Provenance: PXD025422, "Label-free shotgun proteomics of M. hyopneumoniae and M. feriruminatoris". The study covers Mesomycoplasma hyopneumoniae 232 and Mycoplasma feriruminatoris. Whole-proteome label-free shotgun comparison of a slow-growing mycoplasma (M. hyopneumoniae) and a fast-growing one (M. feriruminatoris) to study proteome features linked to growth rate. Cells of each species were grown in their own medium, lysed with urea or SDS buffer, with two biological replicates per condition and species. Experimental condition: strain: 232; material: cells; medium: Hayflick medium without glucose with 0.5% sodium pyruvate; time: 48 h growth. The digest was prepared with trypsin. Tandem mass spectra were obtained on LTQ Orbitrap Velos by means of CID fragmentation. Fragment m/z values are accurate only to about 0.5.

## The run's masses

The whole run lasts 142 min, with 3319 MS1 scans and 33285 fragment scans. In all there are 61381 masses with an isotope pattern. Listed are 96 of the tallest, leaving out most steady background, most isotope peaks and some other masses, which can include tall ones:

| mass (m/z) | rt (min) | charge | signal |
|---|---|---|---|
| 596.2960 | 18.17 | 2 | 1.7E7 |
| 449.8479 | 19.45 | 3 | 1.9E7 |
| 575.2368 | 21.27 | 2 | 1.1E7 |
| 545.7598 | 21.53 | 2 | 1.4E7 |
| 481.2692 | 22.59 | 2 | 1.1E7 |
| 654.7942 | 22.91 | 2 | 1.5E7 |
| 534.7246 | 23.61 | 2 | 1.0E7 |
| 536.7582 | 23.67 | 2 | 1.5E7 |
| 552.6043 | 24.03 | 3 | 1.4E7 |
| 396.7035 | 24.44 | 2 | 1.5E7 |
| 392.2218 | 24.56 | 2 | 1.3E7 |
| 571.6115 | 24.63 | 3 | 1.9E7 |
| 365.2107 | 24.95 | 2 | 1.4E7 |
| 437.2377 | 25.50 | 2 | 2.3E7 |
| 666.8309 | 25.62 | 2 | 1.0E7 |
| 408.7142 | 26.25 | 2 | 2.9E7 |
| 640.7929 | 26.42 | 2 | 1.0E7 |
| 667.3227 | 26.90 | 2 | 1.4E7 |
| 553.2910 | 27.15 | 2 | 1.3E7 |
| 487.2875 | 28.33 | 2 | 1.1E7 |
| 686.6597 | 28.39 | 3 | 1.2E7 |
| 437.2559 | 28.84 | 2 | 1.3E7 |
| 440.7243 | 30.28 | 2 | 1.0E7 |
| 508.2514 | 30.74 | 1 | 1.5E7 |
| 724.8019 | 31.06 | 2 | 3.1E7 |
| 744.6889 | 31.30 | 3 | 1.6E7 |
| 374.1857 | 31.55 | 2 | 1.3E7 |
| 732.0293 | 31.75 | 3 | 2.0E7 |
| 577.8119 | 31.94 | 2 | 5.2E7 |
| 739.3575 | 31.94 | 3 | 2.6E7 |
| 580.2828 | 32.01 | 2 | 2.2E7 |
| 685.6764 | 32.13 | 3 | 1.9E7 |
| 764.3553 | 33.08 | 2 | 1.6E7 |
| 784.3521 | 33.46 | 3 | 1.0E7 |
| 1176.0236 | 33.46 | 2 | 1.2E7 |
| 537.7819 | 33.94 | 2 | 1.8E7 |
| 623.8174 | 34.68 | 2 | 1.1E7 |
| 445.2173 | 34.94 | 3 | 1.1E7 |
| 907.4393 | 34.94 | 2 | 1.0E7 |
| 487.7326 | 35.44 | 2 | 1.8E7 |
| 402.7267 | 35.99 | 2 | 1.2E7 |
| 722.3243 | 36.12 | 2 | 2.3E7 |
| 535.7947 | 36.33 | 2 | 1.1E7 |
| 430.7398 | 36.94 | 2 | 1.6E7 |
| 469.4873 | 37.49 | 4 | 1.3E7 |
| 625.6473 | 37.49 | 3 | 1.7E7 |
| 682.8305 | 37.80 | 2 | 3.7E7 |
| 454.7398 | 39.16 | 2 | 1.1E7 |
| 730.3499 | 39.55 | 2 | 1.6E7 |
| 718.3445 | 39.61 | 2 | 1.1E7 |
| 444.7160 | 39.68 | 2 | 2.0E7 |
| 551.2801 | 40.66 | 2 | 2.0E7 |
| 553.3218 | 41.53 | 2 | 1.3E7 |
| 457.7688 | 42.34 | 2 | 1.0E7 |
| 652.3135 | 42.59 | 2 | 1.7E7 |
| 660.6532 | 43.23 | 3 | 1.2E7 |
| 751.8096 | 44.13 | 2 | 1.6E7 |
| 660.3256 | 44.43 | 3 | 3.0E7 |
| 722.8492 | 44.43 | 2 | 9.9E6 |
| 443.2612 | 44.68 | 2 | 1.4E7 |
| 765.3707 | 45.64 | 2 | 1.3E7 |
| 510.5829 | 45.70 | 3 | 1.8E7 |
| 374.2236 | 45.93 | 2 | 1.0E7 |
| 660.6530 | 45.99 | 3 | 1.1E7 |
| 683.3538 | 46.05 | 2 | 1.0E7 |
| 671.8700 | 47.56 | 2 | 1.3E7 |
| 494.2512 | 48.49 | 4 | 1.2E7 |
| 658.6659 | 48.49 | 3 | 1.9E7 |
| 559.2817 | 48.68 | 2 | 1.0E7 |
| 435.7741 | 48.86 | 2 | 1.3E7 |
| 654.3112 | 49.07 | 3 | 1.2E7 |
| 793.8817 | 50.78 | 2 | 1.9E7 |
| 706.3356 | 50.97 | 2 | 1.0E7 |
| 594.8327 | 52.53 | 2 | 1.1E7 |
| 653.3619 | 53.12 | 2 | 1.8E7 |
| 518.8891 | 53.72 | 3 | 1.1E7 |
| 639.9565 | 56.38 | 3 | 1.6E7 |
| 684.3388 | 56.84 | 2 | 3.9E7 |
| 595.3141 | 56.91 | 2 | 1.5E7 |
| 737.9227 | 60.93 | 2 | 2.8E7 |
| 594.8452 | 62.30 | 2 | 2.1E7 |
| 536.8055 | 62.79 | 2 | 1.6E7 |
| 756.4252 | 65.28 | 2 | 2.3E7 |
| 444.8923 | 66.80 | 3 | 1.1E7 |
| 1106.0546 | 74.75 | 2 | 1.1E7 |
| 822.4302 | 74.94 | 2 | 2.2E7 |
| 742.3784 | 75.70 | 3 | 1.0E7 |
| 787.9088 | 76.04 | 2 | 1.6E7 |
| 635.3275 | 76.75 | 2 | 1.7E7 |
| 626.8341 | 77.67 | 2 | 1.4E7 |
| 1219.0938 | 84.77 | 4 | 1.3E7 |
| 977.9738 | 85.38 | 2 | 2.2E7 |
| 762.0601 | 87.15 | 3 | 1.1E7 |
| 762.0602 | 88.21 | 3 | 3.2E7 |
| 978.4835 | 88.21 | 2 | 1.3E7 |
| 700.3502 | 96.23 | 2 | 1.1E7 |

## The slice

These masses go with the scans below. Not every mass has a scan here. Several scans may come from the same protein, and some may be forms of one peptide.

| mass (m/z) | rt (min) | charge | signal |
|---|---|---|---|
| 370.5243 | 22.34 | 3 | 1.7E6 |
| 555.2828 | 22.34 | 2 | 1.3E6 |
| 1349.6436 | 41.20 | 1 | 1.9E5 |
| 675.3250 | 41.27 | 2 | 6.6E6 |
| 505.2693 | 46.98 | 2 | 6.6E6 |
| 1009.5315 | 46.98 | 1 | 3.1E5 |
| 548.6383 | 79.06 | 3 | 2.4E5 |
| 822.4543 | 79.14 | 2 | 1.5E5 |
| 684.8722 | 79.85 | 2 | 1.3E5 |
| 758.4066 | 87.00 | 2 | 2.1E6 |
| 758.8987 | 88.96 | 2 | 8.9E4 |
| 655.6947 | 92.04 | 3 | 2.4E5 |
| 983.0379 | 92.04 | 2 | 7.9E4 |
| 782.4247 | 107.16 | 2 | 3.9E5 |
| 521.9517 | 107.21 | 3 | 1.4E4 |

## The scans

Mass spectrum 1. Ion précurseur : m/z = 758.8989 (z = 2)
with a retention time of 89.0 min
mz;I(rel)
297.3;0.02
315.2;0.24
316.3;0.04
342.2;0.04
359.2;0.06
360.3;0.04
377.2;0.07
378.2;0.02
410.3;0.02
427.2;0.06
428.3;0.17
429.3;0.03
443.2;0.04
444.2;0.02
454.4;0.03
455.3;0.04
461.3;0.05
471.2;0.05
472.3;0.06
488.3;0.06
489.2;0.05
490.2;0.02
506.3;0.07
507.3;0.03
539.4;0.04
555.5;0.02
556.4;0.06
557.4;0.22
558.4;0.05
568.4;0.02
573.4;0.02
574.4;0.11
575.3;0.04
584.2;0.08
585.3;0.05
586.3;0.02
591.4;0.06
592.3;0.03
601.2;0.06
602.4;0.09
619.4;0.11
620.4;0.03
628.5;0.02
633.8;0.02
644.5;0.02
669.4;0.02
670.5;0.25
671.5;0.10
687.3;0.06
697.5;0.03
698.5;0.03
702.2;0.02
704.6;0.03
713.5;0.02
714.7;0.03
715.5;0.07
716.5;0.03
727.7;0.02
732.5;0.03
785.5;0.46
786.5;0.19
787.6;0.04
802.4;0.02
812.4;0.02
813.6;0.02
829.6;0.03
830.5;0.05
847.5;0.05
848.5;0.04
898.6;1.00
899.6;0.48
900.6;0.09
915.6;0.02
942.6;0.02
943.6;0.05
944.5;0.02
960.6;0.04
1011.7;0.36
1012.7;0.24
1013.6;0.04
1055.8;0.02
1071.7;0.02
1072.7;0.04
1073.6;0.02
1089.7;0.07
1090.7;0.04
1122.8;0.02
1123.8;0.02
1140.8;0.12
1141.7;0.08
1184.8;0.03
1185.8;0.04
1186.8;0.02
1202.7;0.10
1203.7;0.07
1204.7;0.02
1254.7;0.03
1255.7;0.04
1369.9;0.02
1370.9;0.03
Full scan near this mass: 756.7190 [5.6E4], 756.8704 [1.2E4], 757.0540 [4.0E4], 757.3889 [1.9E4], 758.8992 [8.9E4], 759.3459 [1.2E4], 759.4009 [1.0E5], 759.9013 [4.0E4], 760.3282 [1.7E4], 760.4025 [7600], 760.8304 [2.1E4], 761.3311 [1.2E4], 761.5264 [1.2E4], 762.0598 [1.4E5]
Peptide call: FNN[+0.9840]EILDIELPAK [likely] / FN[+0.9840]NEILDIELPAK [unlikely]
The fragments leave the site open.
Protein: Elongation factor P (efp, Q600M5, Mesomycoplasma hyopneumoniae)
Fragment assignments (top candidate): 315.2 [y3] | 428.3 [y4] | 557.4 [y5] | 670.5 [y6] | 785.5 [y7] | 898.6 [y8] | 1011.7 [y9] | 1140.8 [y10] | 1255.7 [y11] | 1369.9 [y12] | 377.2 [b3] | 506.3 [b4] | 619.4 [b5] | 732.5 [b6] | 847.5 [b7] | 960.6 [b8] | 1089.7 [b9] | 1202.7 [b10] | 1370.9 [b12] | 297.3 [y3-H2O] | 410.3 [y4-H2O] | 539.4 [y5-H2O] | 359.2 [b3-H2O] | 488.3 [b4-H2O] | 602.4 [b5-NH3] | 715.5 [b6-NH3] | 830.5 [b7-NH3] | 942.6 [b8-H2O] | 943.6 [b8-NH3] | 1071.7 [b9-H2O] | 591.4 [a5] | 378.2 [b3 iso1] | 429.3 [y4 iso1] | 507.3 [b4 iso1] | 558.4 [y5 iso1] | 620.4 [b5 iso1] | 671.5 [y6 iso1] | 716.5 [b6-NH3 iso1] | 786.5 [y7 iso1] | 899.6 [y8 iso1] | 944.5 [b8-NH3 iso1] | 1012.7 [y9 iso1] | 1090.7 [b9 iso1] | 1141.7 [y10 iso1] | 1203.7 [b10 iso1]

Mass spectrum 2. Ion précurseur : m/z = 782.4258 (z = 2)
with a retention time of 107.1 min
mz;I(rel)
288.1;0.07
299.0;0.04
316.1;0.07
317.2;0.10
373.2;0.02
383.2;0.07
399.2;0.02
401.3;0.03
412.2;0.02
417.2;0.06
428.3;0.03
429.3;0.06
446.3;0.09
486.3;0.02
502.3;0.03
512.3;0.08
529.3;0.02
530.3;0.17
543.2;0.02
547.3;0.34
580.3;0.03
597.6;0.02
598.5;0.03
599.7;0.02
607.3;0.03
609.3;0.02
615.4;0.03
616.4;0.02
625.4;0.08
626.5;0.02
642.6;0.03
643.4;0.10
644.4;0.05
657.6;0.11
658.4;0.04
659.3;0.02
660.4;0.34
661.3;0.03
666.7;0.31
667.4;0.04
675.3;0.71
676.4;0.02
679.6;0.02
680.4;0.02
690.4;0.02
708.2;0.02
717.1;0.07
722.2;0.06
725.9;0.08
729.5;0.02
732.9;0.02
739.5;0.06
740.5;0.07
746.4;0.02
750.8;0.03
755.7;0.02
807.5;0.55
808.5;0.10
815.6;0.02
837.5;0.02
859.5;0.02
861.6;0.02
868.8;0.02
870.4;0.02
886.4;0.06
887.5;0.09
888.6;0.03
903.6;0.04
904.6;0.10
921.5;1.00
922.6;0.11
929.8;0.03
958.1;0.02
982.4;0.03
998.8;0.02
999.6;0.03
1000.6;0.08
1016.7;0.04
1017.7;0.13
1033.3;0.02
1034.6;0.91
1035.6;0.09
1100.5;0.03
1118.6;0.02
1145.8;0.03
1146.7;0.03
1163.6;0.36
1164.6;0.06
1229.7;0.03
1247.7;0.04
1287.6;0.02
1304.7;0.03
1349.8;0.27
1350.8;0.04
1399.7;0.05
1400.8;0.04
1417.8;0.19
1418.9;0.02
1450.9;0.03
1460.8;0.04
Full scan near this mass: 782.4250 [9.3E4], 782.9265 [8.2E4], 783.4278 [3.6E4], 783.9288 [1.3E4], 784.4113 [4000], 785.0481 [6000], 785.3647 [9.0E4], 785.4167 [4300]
Peptide call: ITWELNFLTEGIK [confident]
Protein: Elongation factor P (efp, Q600M5, Mesomycoplasma hyopneumoniae)
Fragment assignments: 317.2 [y3] | 446.3 [y4] | 547.3 [y5] | 660.4 [y6] | 807.5 [y7] | 921.5 [y8] | 1034.6 [y9] | 1163.6 [y10] | 1349.8 [y11] | 675.3 [y11++] | 1450.9 [y12] | 725.9 [y12++] | 401.3 [b3] | 643.4 [b5] | 1017.7 [b8] | 1118.6 [b9] | 1247.7 [b10] | 1304.7 [b11] | 1417.8 [b12] | 428.3 [y4-H2O] | 429.3 [y4-NH3] | 529.3 [y5-H2O] | 1146.7 [y10-NH3] | 383.2 [b3-H2O] | 512.3 [b4-H2O] | 625.4 [b5-H2O] | 739.5 [b6-H2O] | 740.5 [b6-NH3] | 886.4 [b7-H2O] | 887.5 [b7-NH3] | 999.6 [b8-H2O] | 1000.6 [b8-NH3] | 1100.5 [b9-H2O] | 1229.7 [b10-H2O] | 1287.6 [b11-NH3] | 1399.7 [b12-H2O] | 373.2 [a3] | 502.3 [a4] | 615.4 [a5] | 530.3 [b4 or y5-NH3] | 904.6 [b7 or y8-NH3] | 626.5 [b5-H2O iso1] | 644.4 [b5 iso1] | 661.3 [y6 iso1] | 808.5 [y7 iso1] | 888.6 [b7-NH3 iso1] | 922.6 [y8 iso1] | 1035.6 [y9 iso1] | 1164.6 [y10 iso1] | 1350.8 [y11 iso1] | 1418.9 [b12 iso1]

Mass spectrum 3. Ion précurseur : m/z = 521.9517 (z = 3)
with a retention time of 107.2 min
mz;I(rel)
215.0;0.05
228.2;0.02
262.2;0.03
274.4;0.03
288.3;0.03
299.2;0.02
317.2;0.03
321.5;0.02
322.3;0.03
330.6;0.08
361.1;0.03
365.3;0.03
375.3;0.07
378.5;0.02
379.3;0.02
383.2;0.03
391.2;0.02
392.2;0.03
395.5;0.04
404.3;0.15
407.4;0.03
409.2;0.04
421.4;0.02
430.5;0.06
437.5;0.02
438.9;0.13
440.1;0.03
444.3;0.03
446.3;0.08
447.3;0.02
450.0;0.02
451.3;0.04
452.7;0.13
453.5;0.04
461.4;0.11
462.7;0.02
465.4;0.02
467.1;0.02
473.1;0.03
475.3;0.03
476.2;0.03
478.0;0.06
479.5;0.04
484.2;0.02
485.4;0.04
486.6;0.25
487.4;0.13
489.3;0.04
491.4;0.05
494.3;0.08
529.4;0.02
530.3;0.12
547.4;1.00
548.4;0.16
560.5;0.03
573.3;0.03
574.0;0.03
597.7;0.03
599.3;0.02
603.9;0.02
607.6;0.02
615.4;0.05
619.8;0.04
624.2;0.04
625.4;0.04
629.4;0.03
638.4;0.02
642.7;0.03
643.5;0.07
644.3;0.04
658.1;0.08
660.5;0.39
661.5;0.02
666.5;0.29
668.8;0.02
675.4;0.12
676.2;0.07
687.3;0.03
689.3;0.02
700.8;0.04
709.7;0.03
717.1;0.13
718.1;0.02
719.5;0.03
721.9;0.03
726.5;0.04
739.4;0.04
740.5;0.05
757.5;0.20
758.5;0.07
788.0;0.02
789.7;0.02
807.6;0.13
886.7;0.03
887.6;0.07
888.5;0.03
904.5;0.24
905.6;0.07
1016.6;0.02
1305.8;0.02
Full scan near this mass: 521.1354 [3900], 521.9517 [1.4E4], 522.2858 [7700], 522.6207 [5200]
Same neutral mass as scan 2, in a different charge state and at about the same time. Shared peaks include scan 2's y4, y5, y6, y7 and y11++.
Peptide call: ITWELNFLTEGIK [confident]
Protein: Elongation factor P (efp, Q600M5, Mesomycoplasma hyopneumoniae)
Fragment assignments: 446.3 [y4] | 547.4 [y5] | 660.5 [y6] | 330.6 [y6++] | 807.6 [y7] | 404.3 [y7++] | 461.4 [y8++] | 675.4 [y11++] | 530.3 [b4] | 757.5 [b6] | 904.5 [b7] | 666.5 [y11-H2O++] | 717.1 [y12-H2O++] | 447.3 [y4 iso1] | 548.4 [y5 iso1] | 661.5 [y6 iso1] | 758.5 [b6 iso1] | 905.6 [b7 iso1]

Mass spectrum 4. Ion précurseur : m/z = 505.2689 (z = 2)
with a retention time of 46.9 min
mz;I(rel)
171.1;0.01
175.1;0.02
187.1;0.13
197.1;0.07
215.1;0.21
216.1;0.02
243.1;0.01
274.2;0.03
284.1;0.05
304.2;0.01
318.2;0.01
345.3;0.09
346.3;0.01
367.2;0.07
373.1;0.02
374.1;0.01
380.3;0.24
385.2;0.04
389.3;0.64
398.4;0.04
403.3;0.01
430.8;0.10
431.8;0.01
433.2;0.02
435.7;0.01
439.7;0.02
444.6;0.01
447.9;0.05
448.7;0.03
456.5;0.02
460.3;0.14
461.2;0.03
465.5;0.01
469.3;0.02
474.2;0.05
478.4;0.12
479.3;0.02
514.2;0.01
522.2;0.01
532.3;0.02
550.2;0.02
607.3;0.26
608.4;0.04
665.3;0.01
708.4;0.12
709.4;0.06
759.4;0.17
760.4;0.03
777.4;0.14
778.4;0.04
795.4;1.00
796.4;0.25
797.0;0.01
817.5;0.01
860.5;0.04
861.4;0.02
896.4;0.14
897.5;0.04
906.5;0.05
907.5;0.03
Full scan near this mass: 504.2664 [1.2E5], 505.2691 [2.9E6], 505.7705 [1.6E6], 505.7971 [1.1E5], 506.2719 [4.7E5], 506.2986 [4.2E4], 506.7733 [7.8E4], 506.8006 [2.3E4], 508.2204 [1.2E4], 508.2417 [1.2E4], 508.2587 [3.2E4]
Peptide call: ITSTFDAVR [confident]
Protein: Elongation factor P (efp, Q600M5, Mesomycoplasma hyopneumoniae)
Fragment assignments: 175.1 [y1] | 345.3 [y3] | 460.3 [y4] | 607.3 [y5] | 708.4 [y6] | 795.4 [y7] | 398.4 [y7++] | 896.4 [y8] | 215.1 [b2] | 403.3 [b4] | 665.3 [b6] | 777.4 [y7-H2O] | 389.3 [y7-H2O++] | 439.7 [y8-H2O++] | 197.1 [b2-H2O] | 284.1 [b3-H2O] | 385.2 [b4-H2O] | 532.3 [b5-H2O] | 187.1 [a2] | 461.2 [y4 iso1] | 608.4 [y5 iso1] | 709.4 [y6 iso1] | 796.4 [y7 iso1] | 897.5 [y8 iso1]

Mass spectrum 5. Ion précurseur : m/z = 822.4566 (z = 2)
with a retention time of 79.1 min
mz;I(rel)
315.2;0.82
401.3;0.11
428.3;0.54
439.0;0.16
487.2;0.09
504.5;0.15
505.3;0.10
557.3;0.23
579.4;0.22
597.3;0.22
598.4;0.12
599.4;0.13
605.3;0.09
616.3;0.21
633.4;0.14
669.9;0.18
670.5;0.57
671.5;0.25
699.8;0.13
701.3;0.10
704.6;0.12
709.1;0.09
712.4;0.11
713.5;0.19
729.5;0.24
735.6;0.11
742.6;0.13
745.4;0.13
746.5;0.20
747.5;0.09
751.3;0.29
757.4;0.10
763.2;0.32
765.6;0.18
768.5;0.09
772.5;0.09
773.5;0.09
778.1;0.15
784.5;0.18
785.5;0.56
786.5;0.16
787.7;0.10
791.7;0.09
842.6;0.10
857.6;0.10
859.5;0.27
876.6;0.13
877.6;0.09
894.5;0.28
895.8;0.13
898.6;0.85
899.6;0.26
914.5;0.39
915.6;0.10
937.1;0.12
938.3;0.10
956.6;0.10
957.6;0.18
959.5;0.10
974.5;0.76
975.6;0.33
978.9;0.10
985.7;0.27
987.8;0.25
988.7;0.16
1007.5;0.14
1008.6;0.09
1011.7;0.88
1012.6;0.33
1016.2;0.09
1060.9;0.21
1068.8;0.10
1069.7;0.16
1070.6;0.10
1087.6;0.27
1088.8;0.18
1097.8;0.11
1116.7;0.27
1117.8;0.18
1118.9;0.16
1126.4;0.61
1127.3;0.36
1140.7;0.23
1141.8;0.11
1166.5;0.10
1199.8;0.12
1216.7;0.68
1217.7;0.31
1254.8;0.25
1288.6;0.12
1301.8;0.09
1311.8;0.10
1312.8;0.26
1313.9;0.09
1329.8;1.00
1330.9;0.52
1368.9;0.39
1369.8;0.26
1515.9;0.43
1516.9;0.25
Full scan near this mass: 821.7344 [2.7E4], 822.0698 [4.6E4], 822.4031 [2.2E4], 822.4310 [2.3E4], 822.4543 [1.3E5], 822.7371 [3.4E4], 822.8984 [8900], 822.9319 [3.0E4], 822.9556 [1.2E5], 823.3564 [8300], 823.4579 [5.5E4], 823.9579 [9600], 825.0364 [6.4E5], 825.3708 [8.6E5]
Peptide call: KFNNEILDIELPAK [confident]
Protein: Elongation factor P (efp, Q600M5, Mesomycoplasma hyopneumoniae)
Fragment assignments: 315.2 [y3] | 428.3 [y4] | 557.3 [y5] | 670.5 [y6] | 785.5 [y7] | 898.6 [y8] | 1011.7 [y9] | 1140.7 [y10] | 1254.8 [y11] | 1368.9 [y12] | 1515.9 [y13] | 633.4 [b5] | 746.5 [b6] | 859.5 [b7] | 974.5 [b8] | 1087.6 [b9] | 1216.7 [b10] | 1329.8 [b11] | 768.5 [y7-NH3] | 487.2 [b4-NH3] | 616.3 [b5-NH3] | 729.5 [b6-NH3] | 956.6 [b8-H2O] | 1069.7 [b9-H2O] | 1311.8 [b11-H2O] | 1312.8 [b11-NH3] | 605.3 [a5] | 671.5 [y6 iso1] | 747.5 [b6 iso1] | 786.5 [y7 iso1] | 899.6 [y8 iso1] | 975.6 [b8 iso1] | 1012.6 [y9 iso1] | 1088.8 [b9 iso1] | 1141.8 [y10 iso1] | 1217.7 [b10 iso1] | 1313.9 [b11-NH3 iso1] | 1330.9 [b11 iso1] | 1369.8 [y12 iso1] | 1516.9 [y13 iso1]

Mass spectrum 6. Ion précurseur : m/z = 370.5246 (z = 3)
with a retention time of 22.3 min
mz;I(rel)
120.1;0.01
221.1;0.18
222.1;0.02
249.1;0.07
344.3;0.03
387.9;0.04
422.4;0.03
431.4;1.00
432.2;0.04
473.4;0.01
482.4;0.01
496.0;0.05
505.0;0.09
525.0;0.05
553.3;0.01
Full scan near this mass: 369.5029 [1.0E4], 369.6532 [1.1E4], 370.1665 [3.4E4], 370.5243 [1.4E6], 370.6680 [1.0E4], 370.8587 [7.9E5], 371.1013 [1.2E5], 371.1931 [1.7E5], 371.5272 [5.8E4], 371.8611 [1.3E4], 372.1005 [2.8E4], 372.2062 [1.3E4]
Peptide call: TFSGGERVEK [probable]
Protein: Elongation factor P (efp, Q600M5, Mesomycoplasma hyopneumoniae)
Fragment assignments: 387.9 [y7++] | 431.4 [y8++] | 505.0 [y9++] | 249.1 [b2] | 422.4 [y8-H2O++] | 496.0 [y9-H2O++] | 221.1 [a2 or y5+++] | 120.1 [imm F]

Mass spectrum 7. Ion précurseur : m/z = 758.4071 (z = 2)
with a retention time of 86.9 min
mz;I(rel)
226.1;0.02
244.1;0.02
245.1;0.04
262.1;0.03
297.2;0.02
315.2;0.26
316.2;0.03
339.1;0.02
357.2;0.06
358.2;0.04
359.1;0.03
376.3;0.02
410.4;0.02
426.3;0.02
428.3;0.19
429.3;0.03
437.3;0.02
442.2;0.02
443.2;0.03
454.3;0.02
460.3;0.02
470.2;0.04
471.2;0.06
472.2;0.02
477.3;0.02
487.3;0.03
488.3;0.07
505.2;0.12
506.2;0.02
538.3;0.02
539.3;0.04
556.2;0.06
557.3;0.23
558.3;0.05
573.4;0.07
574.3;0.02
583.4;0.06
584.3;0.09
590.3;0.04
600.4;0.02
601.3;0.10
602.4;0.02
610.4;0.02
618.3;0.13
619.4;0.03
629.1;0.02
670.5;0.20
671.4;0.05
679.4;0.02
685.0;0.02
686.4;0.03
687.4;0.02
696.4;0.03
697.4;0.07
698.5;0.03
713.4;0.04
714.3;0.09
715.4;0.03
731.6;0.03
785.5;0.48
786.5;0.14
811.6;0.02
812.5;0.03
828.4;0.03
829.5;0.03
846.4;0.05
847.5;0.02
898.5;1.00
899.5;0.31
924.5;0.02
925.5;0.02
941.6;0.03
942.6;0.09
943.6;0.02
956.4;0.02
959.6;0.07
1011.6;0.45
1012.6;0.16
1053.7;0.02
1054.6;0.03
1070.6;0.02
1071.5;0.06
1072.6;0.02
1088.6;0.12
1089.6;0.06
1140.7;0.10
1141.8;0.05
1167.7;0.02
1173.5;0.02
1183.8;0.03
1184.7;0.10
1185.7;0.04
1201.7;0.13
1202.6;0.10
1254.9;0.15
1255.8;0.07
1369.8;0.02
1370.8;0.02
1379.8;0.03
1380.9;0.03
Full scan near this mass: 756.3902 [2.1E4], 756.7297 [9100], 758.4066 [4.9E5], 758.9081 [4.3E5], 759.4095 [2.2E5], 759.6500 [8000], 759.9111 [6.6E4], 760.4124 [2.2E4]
Against scan 5, this peptide measures about 128.10 Da lighter. Shared peaks include scan 5's y4, y5, y6, y7, y8, y9, y10 and y11. Moved by the same mass: scan 5's b5 to 505.2 (b4 here), b6 to 618.3 (b5 here), b8 to 846.4 (b7 here), b9 to 959.6 (b8 here), b10 to 1088.6 (b9 here).
Peptide call: FNNEILDIELPAK [confident]
Protein: Elongation factor P (efp, Q600M5, Mesomycoplasma hyopneumoniae)
Fragment assignments: 315.2 [y3] | 428.3 [y4] | 557.3 [y5] | 670.5 [y6] | 785.5 [y7] | 898.5 [y8] | 1011.6 [y9] | 1140.7 [y10] | 1254.9 [y11] | 262.1 [b2] | 376.3 [b3] | 505.2 [b4] | 618.3 [b5] | 846.4 [b7] | 959.6 [b8] | 1088.6 [b9] | 1201.7 [b10] | 410.4 [y4-H2O] | 539.3 [y5-H2O] | 244.1 [b2-H2O] | 245.1 [b2-NH3] | 487.3 [b4-H2O] | 488.3 [b4-NH3] | 600.4 [b5-H2O] | 601.3 [b5-NH3] | 713.4 [b6-H2O] | 714.3 [b6-NH3] | 828.4 [b7-H2O] | 941.6 [b8-H2O] | 942.6 [b8-NH3] | 1070.6 [b9-H2O] | 1071.5 [b9-NH3] | 1184.7 [b10-NH3] | 590.3 [a5] | 429.3 [y4 iso1] | 506.2 [b4 iso1] | 558.3 [y5 iso1] | 602.4 [b5-NH3 iso1] | 619.4 [b5 iso1] | 671.4 [y6 iso1] | 715.4 [b6-NH3 iso1] | 786.5 [y7 iso1] | 847.5 [b7 iso1] | 899.5 [y8 iso1] | 943.6 [b8-NH3 iso1] | 1012.6 [y9 iso1] | 1072.6 [b9-NH3 iso1] | 1089.6 [b9 iso1] | 1141.8 [y10 iso1] | 1185.7 [b10-NH3 iso1] | 1202.6 [b10 iso1] | 1255.8 [y11 iso1]

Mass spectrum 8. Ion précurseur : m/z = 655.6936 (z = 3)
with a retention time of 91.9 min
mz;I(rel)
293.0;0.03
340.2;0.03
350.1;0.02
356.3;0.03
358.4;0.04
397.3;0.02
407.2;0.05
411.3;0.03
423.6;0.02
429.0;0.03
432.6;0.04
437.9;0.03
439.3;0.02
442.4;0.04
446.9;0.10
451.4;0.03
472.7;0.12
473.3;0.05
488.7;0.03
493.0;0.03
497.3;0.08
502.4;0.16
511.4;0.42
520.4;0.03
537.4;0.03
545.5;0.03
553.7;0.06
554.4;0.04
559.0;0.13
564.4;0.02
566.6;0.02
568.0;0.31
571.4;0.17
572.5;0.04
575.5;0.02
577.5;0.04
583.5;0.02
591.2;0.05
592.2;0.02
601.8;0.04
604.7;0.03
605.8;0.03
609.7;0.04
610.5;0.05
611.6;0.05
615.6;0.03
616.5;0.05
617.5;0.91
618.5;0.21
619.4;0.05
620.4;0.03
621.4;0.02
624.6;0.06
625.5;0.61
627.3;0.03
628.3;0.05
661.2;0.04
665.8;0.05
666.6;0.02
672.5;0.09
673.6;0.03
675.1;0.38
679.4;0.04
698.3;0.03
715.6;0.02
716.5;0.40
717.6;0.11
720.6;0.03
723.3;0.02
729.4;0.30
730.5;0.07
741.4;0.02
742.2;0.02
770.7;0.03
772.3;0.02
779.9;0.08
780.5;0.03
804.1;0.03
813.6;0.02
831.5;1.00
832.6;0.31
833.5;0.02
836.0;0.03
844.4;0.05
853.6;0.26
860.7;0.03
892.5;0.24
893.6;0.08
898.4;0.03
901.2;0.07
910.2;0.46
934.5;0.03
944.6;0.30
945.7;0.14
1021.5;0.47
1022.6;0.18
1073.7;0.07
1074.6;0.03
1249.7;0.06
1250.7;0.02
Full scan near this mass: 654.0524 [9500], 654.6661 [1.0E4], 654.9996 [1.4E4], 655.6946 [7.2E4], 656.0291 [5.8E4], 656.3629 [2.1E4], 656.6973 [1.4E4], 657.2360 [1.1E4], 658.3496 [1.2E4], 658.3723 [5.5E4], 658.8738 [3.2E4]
Peptide call: RATLETGYEIDVPLFIK [confident]
Protein: Elongation factor P (efp, Q600M5, Mesomycoplasma hyopneumoniae)
Fragment assignments: 520.4 [y4] | 617.5 [y5] | 716.5 [y6] | 831.5 [y7] | 944.6 [y8] | 472.7 [y8++] | 1073.7 [y9] | 537.4 [y9++] | 442.4 [b4] | 571.4 [b5] | 672.5 [b6] | 729.4 [b7] | 892.5 [b8] | 446.9 [b8++] | 1021.5 [b9] | 511.4 [b9++] | 568.0 [b10++] | 1249.7 [b11] | 625.5 [b11++] | 675.1 [b12++] | 853.6 [b15++] | 910.2 [b16++] | 813.6 [y7-H2O] | 554.4 [b5-NH3] | 559.0 [b10-H2O++] | 502.4 [y4-H2O or b9-H2O++] | 572.5 [b5 iso1] | 618.5 [y5 iso1] | 673.6 [b6 iso1] | 717.6 [y6 iso1] | 730.5 [b7 iso1] | 832.6 [y7 iso1] | 893.6 [b8 iso1] | 945.7 [y8 iso1] | 1022.6 [b9 iso1] | 1074.6 [y9 iso1] | 1250.7 [b11 iso1]

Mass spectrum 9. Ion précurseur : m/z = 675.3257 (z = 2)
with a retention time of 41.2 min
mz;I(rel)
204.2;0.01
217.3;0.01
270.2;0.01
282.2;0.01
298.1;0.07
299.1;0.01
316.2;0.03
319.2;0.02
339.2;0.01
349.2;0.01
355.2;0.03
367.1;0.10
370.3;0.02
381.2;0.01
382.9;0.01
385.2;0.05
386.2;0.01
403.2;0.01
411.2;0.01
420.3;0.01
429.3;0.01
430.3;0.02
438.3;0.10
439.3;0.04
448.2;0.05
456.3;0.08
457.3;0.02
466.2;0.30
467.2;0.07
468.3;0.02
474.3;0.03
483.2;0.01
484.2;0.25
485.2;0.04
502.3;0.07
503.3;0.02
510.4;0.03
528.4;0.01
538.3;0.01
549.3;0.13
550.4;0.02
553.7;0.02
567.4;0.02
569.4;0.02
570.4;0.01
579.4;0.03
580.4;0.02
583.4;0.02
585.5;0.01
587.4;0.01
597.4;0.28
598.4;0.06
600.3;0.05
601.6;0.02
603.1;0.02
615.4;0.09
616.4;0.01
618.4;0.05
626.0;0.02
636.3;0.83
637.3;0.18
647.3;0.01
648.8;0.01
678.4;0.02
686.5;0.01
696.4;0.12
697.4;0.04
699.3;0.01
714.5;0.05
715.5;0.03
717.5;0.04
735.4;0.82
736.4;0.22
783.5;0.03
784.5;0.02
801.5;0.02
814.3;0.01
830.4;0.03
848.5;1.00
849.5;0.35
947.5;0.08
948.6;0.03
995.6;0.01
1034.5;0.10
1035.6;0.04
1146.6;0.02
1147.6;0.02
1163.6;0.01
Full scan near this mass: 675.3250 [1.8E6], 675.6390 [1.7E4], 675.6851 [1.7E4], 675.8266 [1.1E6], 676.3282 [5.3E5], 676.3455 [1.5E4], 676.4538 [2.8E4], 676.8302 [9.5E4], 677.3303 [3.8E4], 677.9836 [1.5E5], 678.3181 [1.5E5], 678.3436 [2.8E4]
Peptide call: EGESVIVSTEDGK [confident]
Protein: Elongation factor P (efp, Q600M5, Mesomycoplasma hyopneumoniae)
Fragment assignments: 319.2 [y3] | 448.2 [y4] | 549.3 [y5] | 636.3 [y6] | 735.4 [y7] | 848.5 [y8] | 947.5 [y9] | 1034.5 [y10] | 316.2 [b3] | 502.3 [b5] | 615.4 [b6] | 714.5 [b7] | 430.3 [y4-H2O] | 618.4 [y6-H2O] | 717.5 [y7-H2O] | 830.4 [y8-H2O] | 298.1 [b3-H2O] | 385.2 [b4-H2O] | 484.2 [b5-H2O] | 597.4 [b6-H2O] | 696.4 [b7-H2O] | 783.5 [b8-H2O] | 386.2 [b4-H2O iso1] | 503.3 [b5 iso1] | 550.4 [y5 iso1] | 598.4 [b6-H2O iso1] | 616.4 [b6 iso1] | 637.3 [y6 iso1] | 697.4 [b7-H2O iso1] | 736.4 [y7 iso1] | 849.5 [y8 iso1] | 948.6 [y9 iso1] | 1035.6 [y10 iso1]

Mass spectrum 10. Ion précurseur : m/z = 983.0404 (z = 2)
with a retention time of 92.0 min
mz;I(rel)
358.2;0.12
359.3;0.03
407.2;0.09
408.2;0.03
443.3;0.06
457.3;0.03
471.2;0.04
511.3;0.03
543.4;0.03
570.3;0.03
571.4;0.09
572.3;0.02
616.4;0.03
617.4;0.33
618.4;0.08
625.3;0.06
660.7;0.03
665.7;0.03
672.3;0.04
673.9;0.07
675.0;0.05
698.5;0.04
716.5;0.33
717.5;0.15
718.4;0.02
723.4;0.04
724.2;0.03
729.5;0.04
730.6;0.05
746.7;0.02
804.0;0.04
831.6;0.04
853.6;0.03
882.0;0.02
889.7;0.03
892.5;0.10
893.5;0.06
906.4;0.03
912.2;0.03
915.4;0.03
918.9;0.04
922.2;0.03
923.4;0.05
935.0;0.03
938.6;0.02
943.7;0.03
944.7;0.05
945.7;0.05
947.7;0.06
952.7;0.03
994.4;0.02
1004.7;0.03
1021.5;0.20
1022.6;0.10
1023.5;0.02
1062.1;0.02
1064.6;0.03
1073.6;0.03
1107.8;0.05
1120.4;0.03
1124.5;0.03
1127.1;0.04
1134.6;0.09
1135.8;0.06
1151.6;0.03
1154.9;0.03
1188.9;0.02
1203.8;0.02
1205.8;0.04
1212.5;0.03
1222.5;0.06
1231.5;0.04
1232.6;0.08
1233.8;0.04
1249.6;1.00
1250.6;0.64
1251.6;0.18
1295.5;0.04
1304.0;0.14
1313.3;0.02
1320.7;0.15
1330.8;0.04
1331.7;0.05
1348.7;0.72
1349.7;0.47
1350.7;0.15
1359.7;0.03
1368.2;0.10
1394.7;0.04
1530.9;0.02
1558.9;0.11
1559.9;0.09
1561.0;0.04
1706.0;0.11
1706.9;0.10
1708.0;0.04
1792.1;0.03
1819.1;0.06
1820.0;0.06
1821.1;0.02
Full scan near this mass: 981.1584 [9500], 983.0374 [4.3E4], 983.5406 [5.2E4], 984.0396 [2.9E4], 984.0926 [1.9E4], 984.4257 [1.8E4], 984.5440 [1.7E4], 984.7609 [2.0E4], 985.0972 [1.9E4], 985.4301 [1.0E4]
The same neutral mass as scan 8, in a different charge state and at about the same time. Recurring here: scan 8's b8, b9, b11, y5, y6, y7, y8 and y9.
Peptide call: RATLETGYEIDVPLFIK [confident]
Protein: Elongation factor P (efp, Q600M5, Mesomycoplasma hyopneumoniae)
Fragment assignments: 407.2 [y3] | 617.4 [y5] | 716.5 [y6] | 831.6 [y7] | 944.7 [y8] | 1073.6 [y9] | 1394.7 [y12] | 571.4 [b5] | 672.3 [b6] | 729.5 [b7] | 892.5 [b8] | 1021.5 [b9] | 1134.6 [b10] | 1249.6 [b11] | 1348.7 [b12] | 1558.9 [b14] | 1706.0 [b15] | 1819.1 [b16] | 698.5 [y6-H2O] | 1792.1 [y16-NH3] | 1231.5 [b11-H2O] | 1232.6 [b11-NH3] | 1330.8 [b12-H2O] | 1331.7 [b12-NH3] | 543.4 [a5] | 1320.7 [a12] | 408.2 [y3 iso1] | 572.3 [b5 iso1] | 618.4 [y5 iso1] | 717.5 [y6 iso1] | 893.5 [b8 iso1] | 1022.6 [b9 iso1] | 1135.8 [b10 iso1] | 1233.8 [b11-NH3 iso1] | 1250.6 [b11 iso1] | 1349.7 [b12 iso1] | 1559.9 [b14 iso1] | 1706.9 [b15 iso1] | 1820.0 [b16 iso1]

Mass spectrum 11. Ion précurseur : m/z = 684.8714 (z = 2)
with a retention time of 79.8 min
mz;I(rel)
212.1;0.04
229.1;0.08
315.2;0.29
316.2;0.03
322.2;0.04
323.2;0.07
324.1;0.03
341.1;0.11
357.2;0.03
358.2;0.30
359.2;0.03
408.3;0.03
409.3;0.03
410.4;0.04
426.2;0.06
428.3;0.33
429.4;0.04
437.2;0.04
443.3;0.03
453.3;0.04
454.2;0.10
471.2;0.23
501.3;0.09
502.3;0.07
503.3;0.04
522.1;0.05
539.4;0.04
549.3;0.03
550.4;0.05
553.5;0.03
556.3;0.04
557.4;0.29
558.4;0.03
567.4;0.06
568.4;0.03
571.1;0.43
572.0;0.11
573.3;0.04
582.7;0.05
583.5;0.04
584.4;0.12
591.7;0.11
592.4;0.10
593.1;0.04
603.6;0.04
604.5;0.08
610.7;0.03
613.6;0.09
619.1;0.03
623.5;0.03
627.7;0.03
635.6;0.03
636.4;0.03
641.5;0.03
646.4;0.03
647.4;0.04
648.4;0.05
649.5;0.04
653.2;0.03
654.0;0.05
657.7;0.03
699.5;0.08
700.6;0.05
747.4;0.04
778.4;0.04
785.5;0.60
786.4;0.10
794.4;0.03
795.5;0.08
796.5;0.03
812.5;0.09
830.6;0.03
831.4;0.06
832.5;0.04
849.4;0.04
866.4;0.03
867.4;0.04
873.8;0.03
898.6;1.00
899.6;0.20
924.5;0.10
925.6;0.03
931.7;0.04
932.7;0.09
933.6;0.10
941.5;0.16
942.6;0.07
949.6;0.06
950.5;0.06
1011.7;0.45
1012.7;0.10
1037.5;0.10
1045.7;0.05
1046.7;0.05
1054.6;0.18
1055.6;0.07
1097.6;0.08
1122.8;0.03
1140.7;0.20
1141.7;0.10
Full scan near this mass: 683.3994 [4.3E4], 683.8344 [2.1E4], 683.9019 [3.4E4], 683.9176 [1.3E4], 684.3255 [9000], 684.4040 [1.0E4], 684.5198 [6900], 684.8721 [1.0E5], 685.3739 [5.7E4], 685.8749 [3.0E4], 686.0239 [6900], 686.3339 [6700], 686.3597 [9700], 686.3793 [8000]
Against scan 7, the neutral mass is about 147.07 Da lighter. Recurring here: scan 7's y3, y4, y5, y7, y8, y9 and y10. Moved by the same mass: scan 7's b3 to 229.1 (b2 here), b4 to 358.2 (b3 here), b5 to 471.2 (b4 here), b7 to 699.5 (b6 here), b8 to 812.5 (b7 here).
Peptide call: NNEILDIELPAK [confident]
Protein: Elongation factor P (efp, Q600M5, Mesomycoplasma hyopneumoniae)
Fragment assignments: 315.2 [y3] | 428.3 [y4] | 557.4 [y5] | 785.5 [y7] | 898.6 [y8] | 1011.7 [y9] | 1140.7 [y10] | 571.1 [y10++] | 229.1 [b2] | 358.2 [b3] | 471.2 [b4] | 584.4 [b5] | 699.5 [b6] | 812.5 [b7] | 941.5 [b8] | 1054.6 [b9] | 410.4 [y4-H2O] | 539.4 [y5-H2O] | 1122.8 [y10-H2O] | 212.1 [b2-NH3] | 341.1 [b3-NH3] | 453.3 [b4-H2O] | 454.2 [b4-NH3] | 567.4 [b5-NH3] | 794.4 [b7-H2O] | 795.5 [b7-NH3] | 924.5 [b8-NH3] | 1037.5 [b9-NH3] | 443.3 [a4] | 556.3 [a5] | 359.2 [b3 iso1] | 429.4 [y4 iso1] | 558.4 [y5 iso1] | 568.4 [b5-NH3 iso1] | 786.4 [y7 iso1] | 796.5 [b7-NH3 iso1] | 899.6 [y8 iso1] | 925.6 [b8-NH3 iso1] | 942.6 [b8 iso1] | 1012.7 [y9 iso1] | 1055.6 [b9 iso1] | 1141.7 [y10 iso1]

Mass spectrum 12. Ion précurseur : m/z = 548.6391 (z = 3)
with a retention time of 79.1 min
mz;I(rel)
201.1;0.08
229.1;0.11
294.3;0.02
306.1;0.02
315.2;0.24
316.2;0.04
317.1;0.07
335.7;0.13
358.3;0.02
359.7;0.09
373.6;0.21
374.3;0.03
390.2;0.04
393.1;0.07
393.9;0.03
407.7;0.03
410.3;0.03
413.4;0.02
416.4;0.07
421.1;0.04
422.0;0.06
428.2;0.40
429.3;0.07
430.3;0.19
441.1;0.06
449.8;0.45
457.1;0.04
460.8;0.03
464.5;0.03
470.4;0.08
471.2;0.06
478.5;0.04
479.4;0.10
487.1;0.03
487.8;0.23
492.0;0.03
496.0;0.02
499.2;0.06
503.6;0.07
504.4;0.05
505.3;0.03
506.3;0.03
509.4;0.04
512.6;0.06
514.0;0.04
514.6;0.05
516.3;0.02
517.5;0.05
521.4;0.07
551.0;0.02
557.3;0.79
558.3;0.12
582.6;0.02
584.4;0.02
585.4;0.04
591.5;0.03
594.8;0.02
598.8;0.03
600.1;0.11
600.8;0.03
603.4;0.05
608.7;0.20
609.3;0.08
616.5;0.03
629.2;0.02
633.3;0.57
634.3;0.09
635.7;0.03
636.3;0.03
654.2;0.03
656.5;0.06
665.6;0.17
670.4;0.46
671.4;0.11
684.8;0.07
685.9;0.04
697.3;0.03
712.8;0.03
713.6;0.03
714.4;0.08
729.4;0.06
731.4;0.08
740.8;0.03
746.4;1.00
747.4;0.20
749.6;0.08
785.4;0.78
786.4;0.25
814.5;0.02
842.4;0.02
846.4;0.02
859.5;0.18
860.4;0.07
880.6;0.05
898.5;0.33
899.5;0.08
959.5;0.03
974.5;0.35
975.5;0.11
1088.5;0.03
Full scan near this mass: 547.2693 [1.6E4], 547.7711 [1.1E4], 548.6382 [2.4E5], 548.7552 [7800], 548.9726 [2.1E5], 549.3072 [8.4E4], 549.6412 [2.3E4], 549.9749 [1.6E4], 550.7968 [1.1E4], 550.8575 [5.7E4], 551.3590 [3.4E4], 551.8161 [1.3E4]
Same neutral mass as scan 5, in a different charge state and at about the same time. Recurring here: scan 5's b7, b8, y3, y4, y5, y6, y7 and y8.
Peptide call: KFNNEILDIELPAK [confident]
Protein: Elongation factor P (efp, Q600M5, Mesomycoplasma hyopneumoniae)
Fragment assignments: 315.2 [y3] | 428.2 [y4] | 557.3 [y5] | 670.4 [y6] | 335.7 [y6++] | 785.4 [y7] | 898.5 [y8] | 449.8 [y8++] | 506.3 [y9++] | 684.8 [y12++] | 390.2 [b3] | 633.3 [b5] | 746.4 [b6] | 373.6 [b6++] | 859.5 [b7] | 430.3 [b7++] | 974.5 [b8] | 487.8 [b8++] | 608.7 [b10++] | 665.6 [b11++] | 729.4 [b6-NH3] | 429.3 [y4 iso1] | 558.3 [y5 iso1] | 634.3 [b5 iso1] | 671.4 [y6 iso1] | 747.4 [b6 iso1] | 786.4 [y7 iso1] | 860.4 [b7 iso1] | 899.5 [y8 iso1] | 975.5 [b8 iso1]

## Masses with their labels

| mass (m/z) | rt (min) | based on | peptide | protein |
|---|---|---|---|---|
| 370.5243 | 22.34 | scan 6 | TFSGGERVEK | efp |
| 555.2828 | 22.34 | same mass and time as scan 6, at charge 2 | TFSGGERVEK | efp |
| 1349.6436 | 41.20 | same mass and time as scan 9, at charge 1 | EGESVIVSTEDGK | efp |
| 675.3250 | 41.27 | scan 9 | EGESVIVSTEDGK | efp |
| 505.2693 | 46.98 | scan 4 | ITSTFDAVR | efp |
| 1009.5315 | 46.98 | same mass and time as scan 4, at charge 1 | ITSTFDAVR | efp |
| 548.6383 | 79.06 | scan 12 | KFNNEILDIELPAK | efp |
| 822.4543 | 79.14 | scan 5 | KFNNEILDIELPAK | efp |
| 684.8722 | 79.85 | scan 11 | NNEILDIELPAK | efp |
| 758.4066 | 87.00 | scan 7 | FNNEILDIELPAK | efp |
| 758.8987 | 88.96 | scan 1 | FNN[+0.9840]EILDIELPAK (site uncertain) | efp |
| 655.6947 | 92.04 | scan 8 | RATLETGYEIDVPLFIK | efp |
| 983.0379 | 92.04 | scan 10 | RATLETGYEIDVPLFIK | efp |
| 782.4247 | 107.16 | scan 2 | ITWELNFLTEGIK | efp |
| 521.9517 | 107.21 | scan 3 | ITWELNFLTEGIK | efp |

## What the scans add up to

- Scans 1, 2, 3, 4, 5, 6, 7, 8, 9, 10, 11 and 12: 8 peptides of Elongation factor P (efp, Q600M5, Mesomycoplasma hyopneumoniae). These scans cover residues 53-62, 98-110, 115-128, 133-141 and 151-180 of its 185 residues.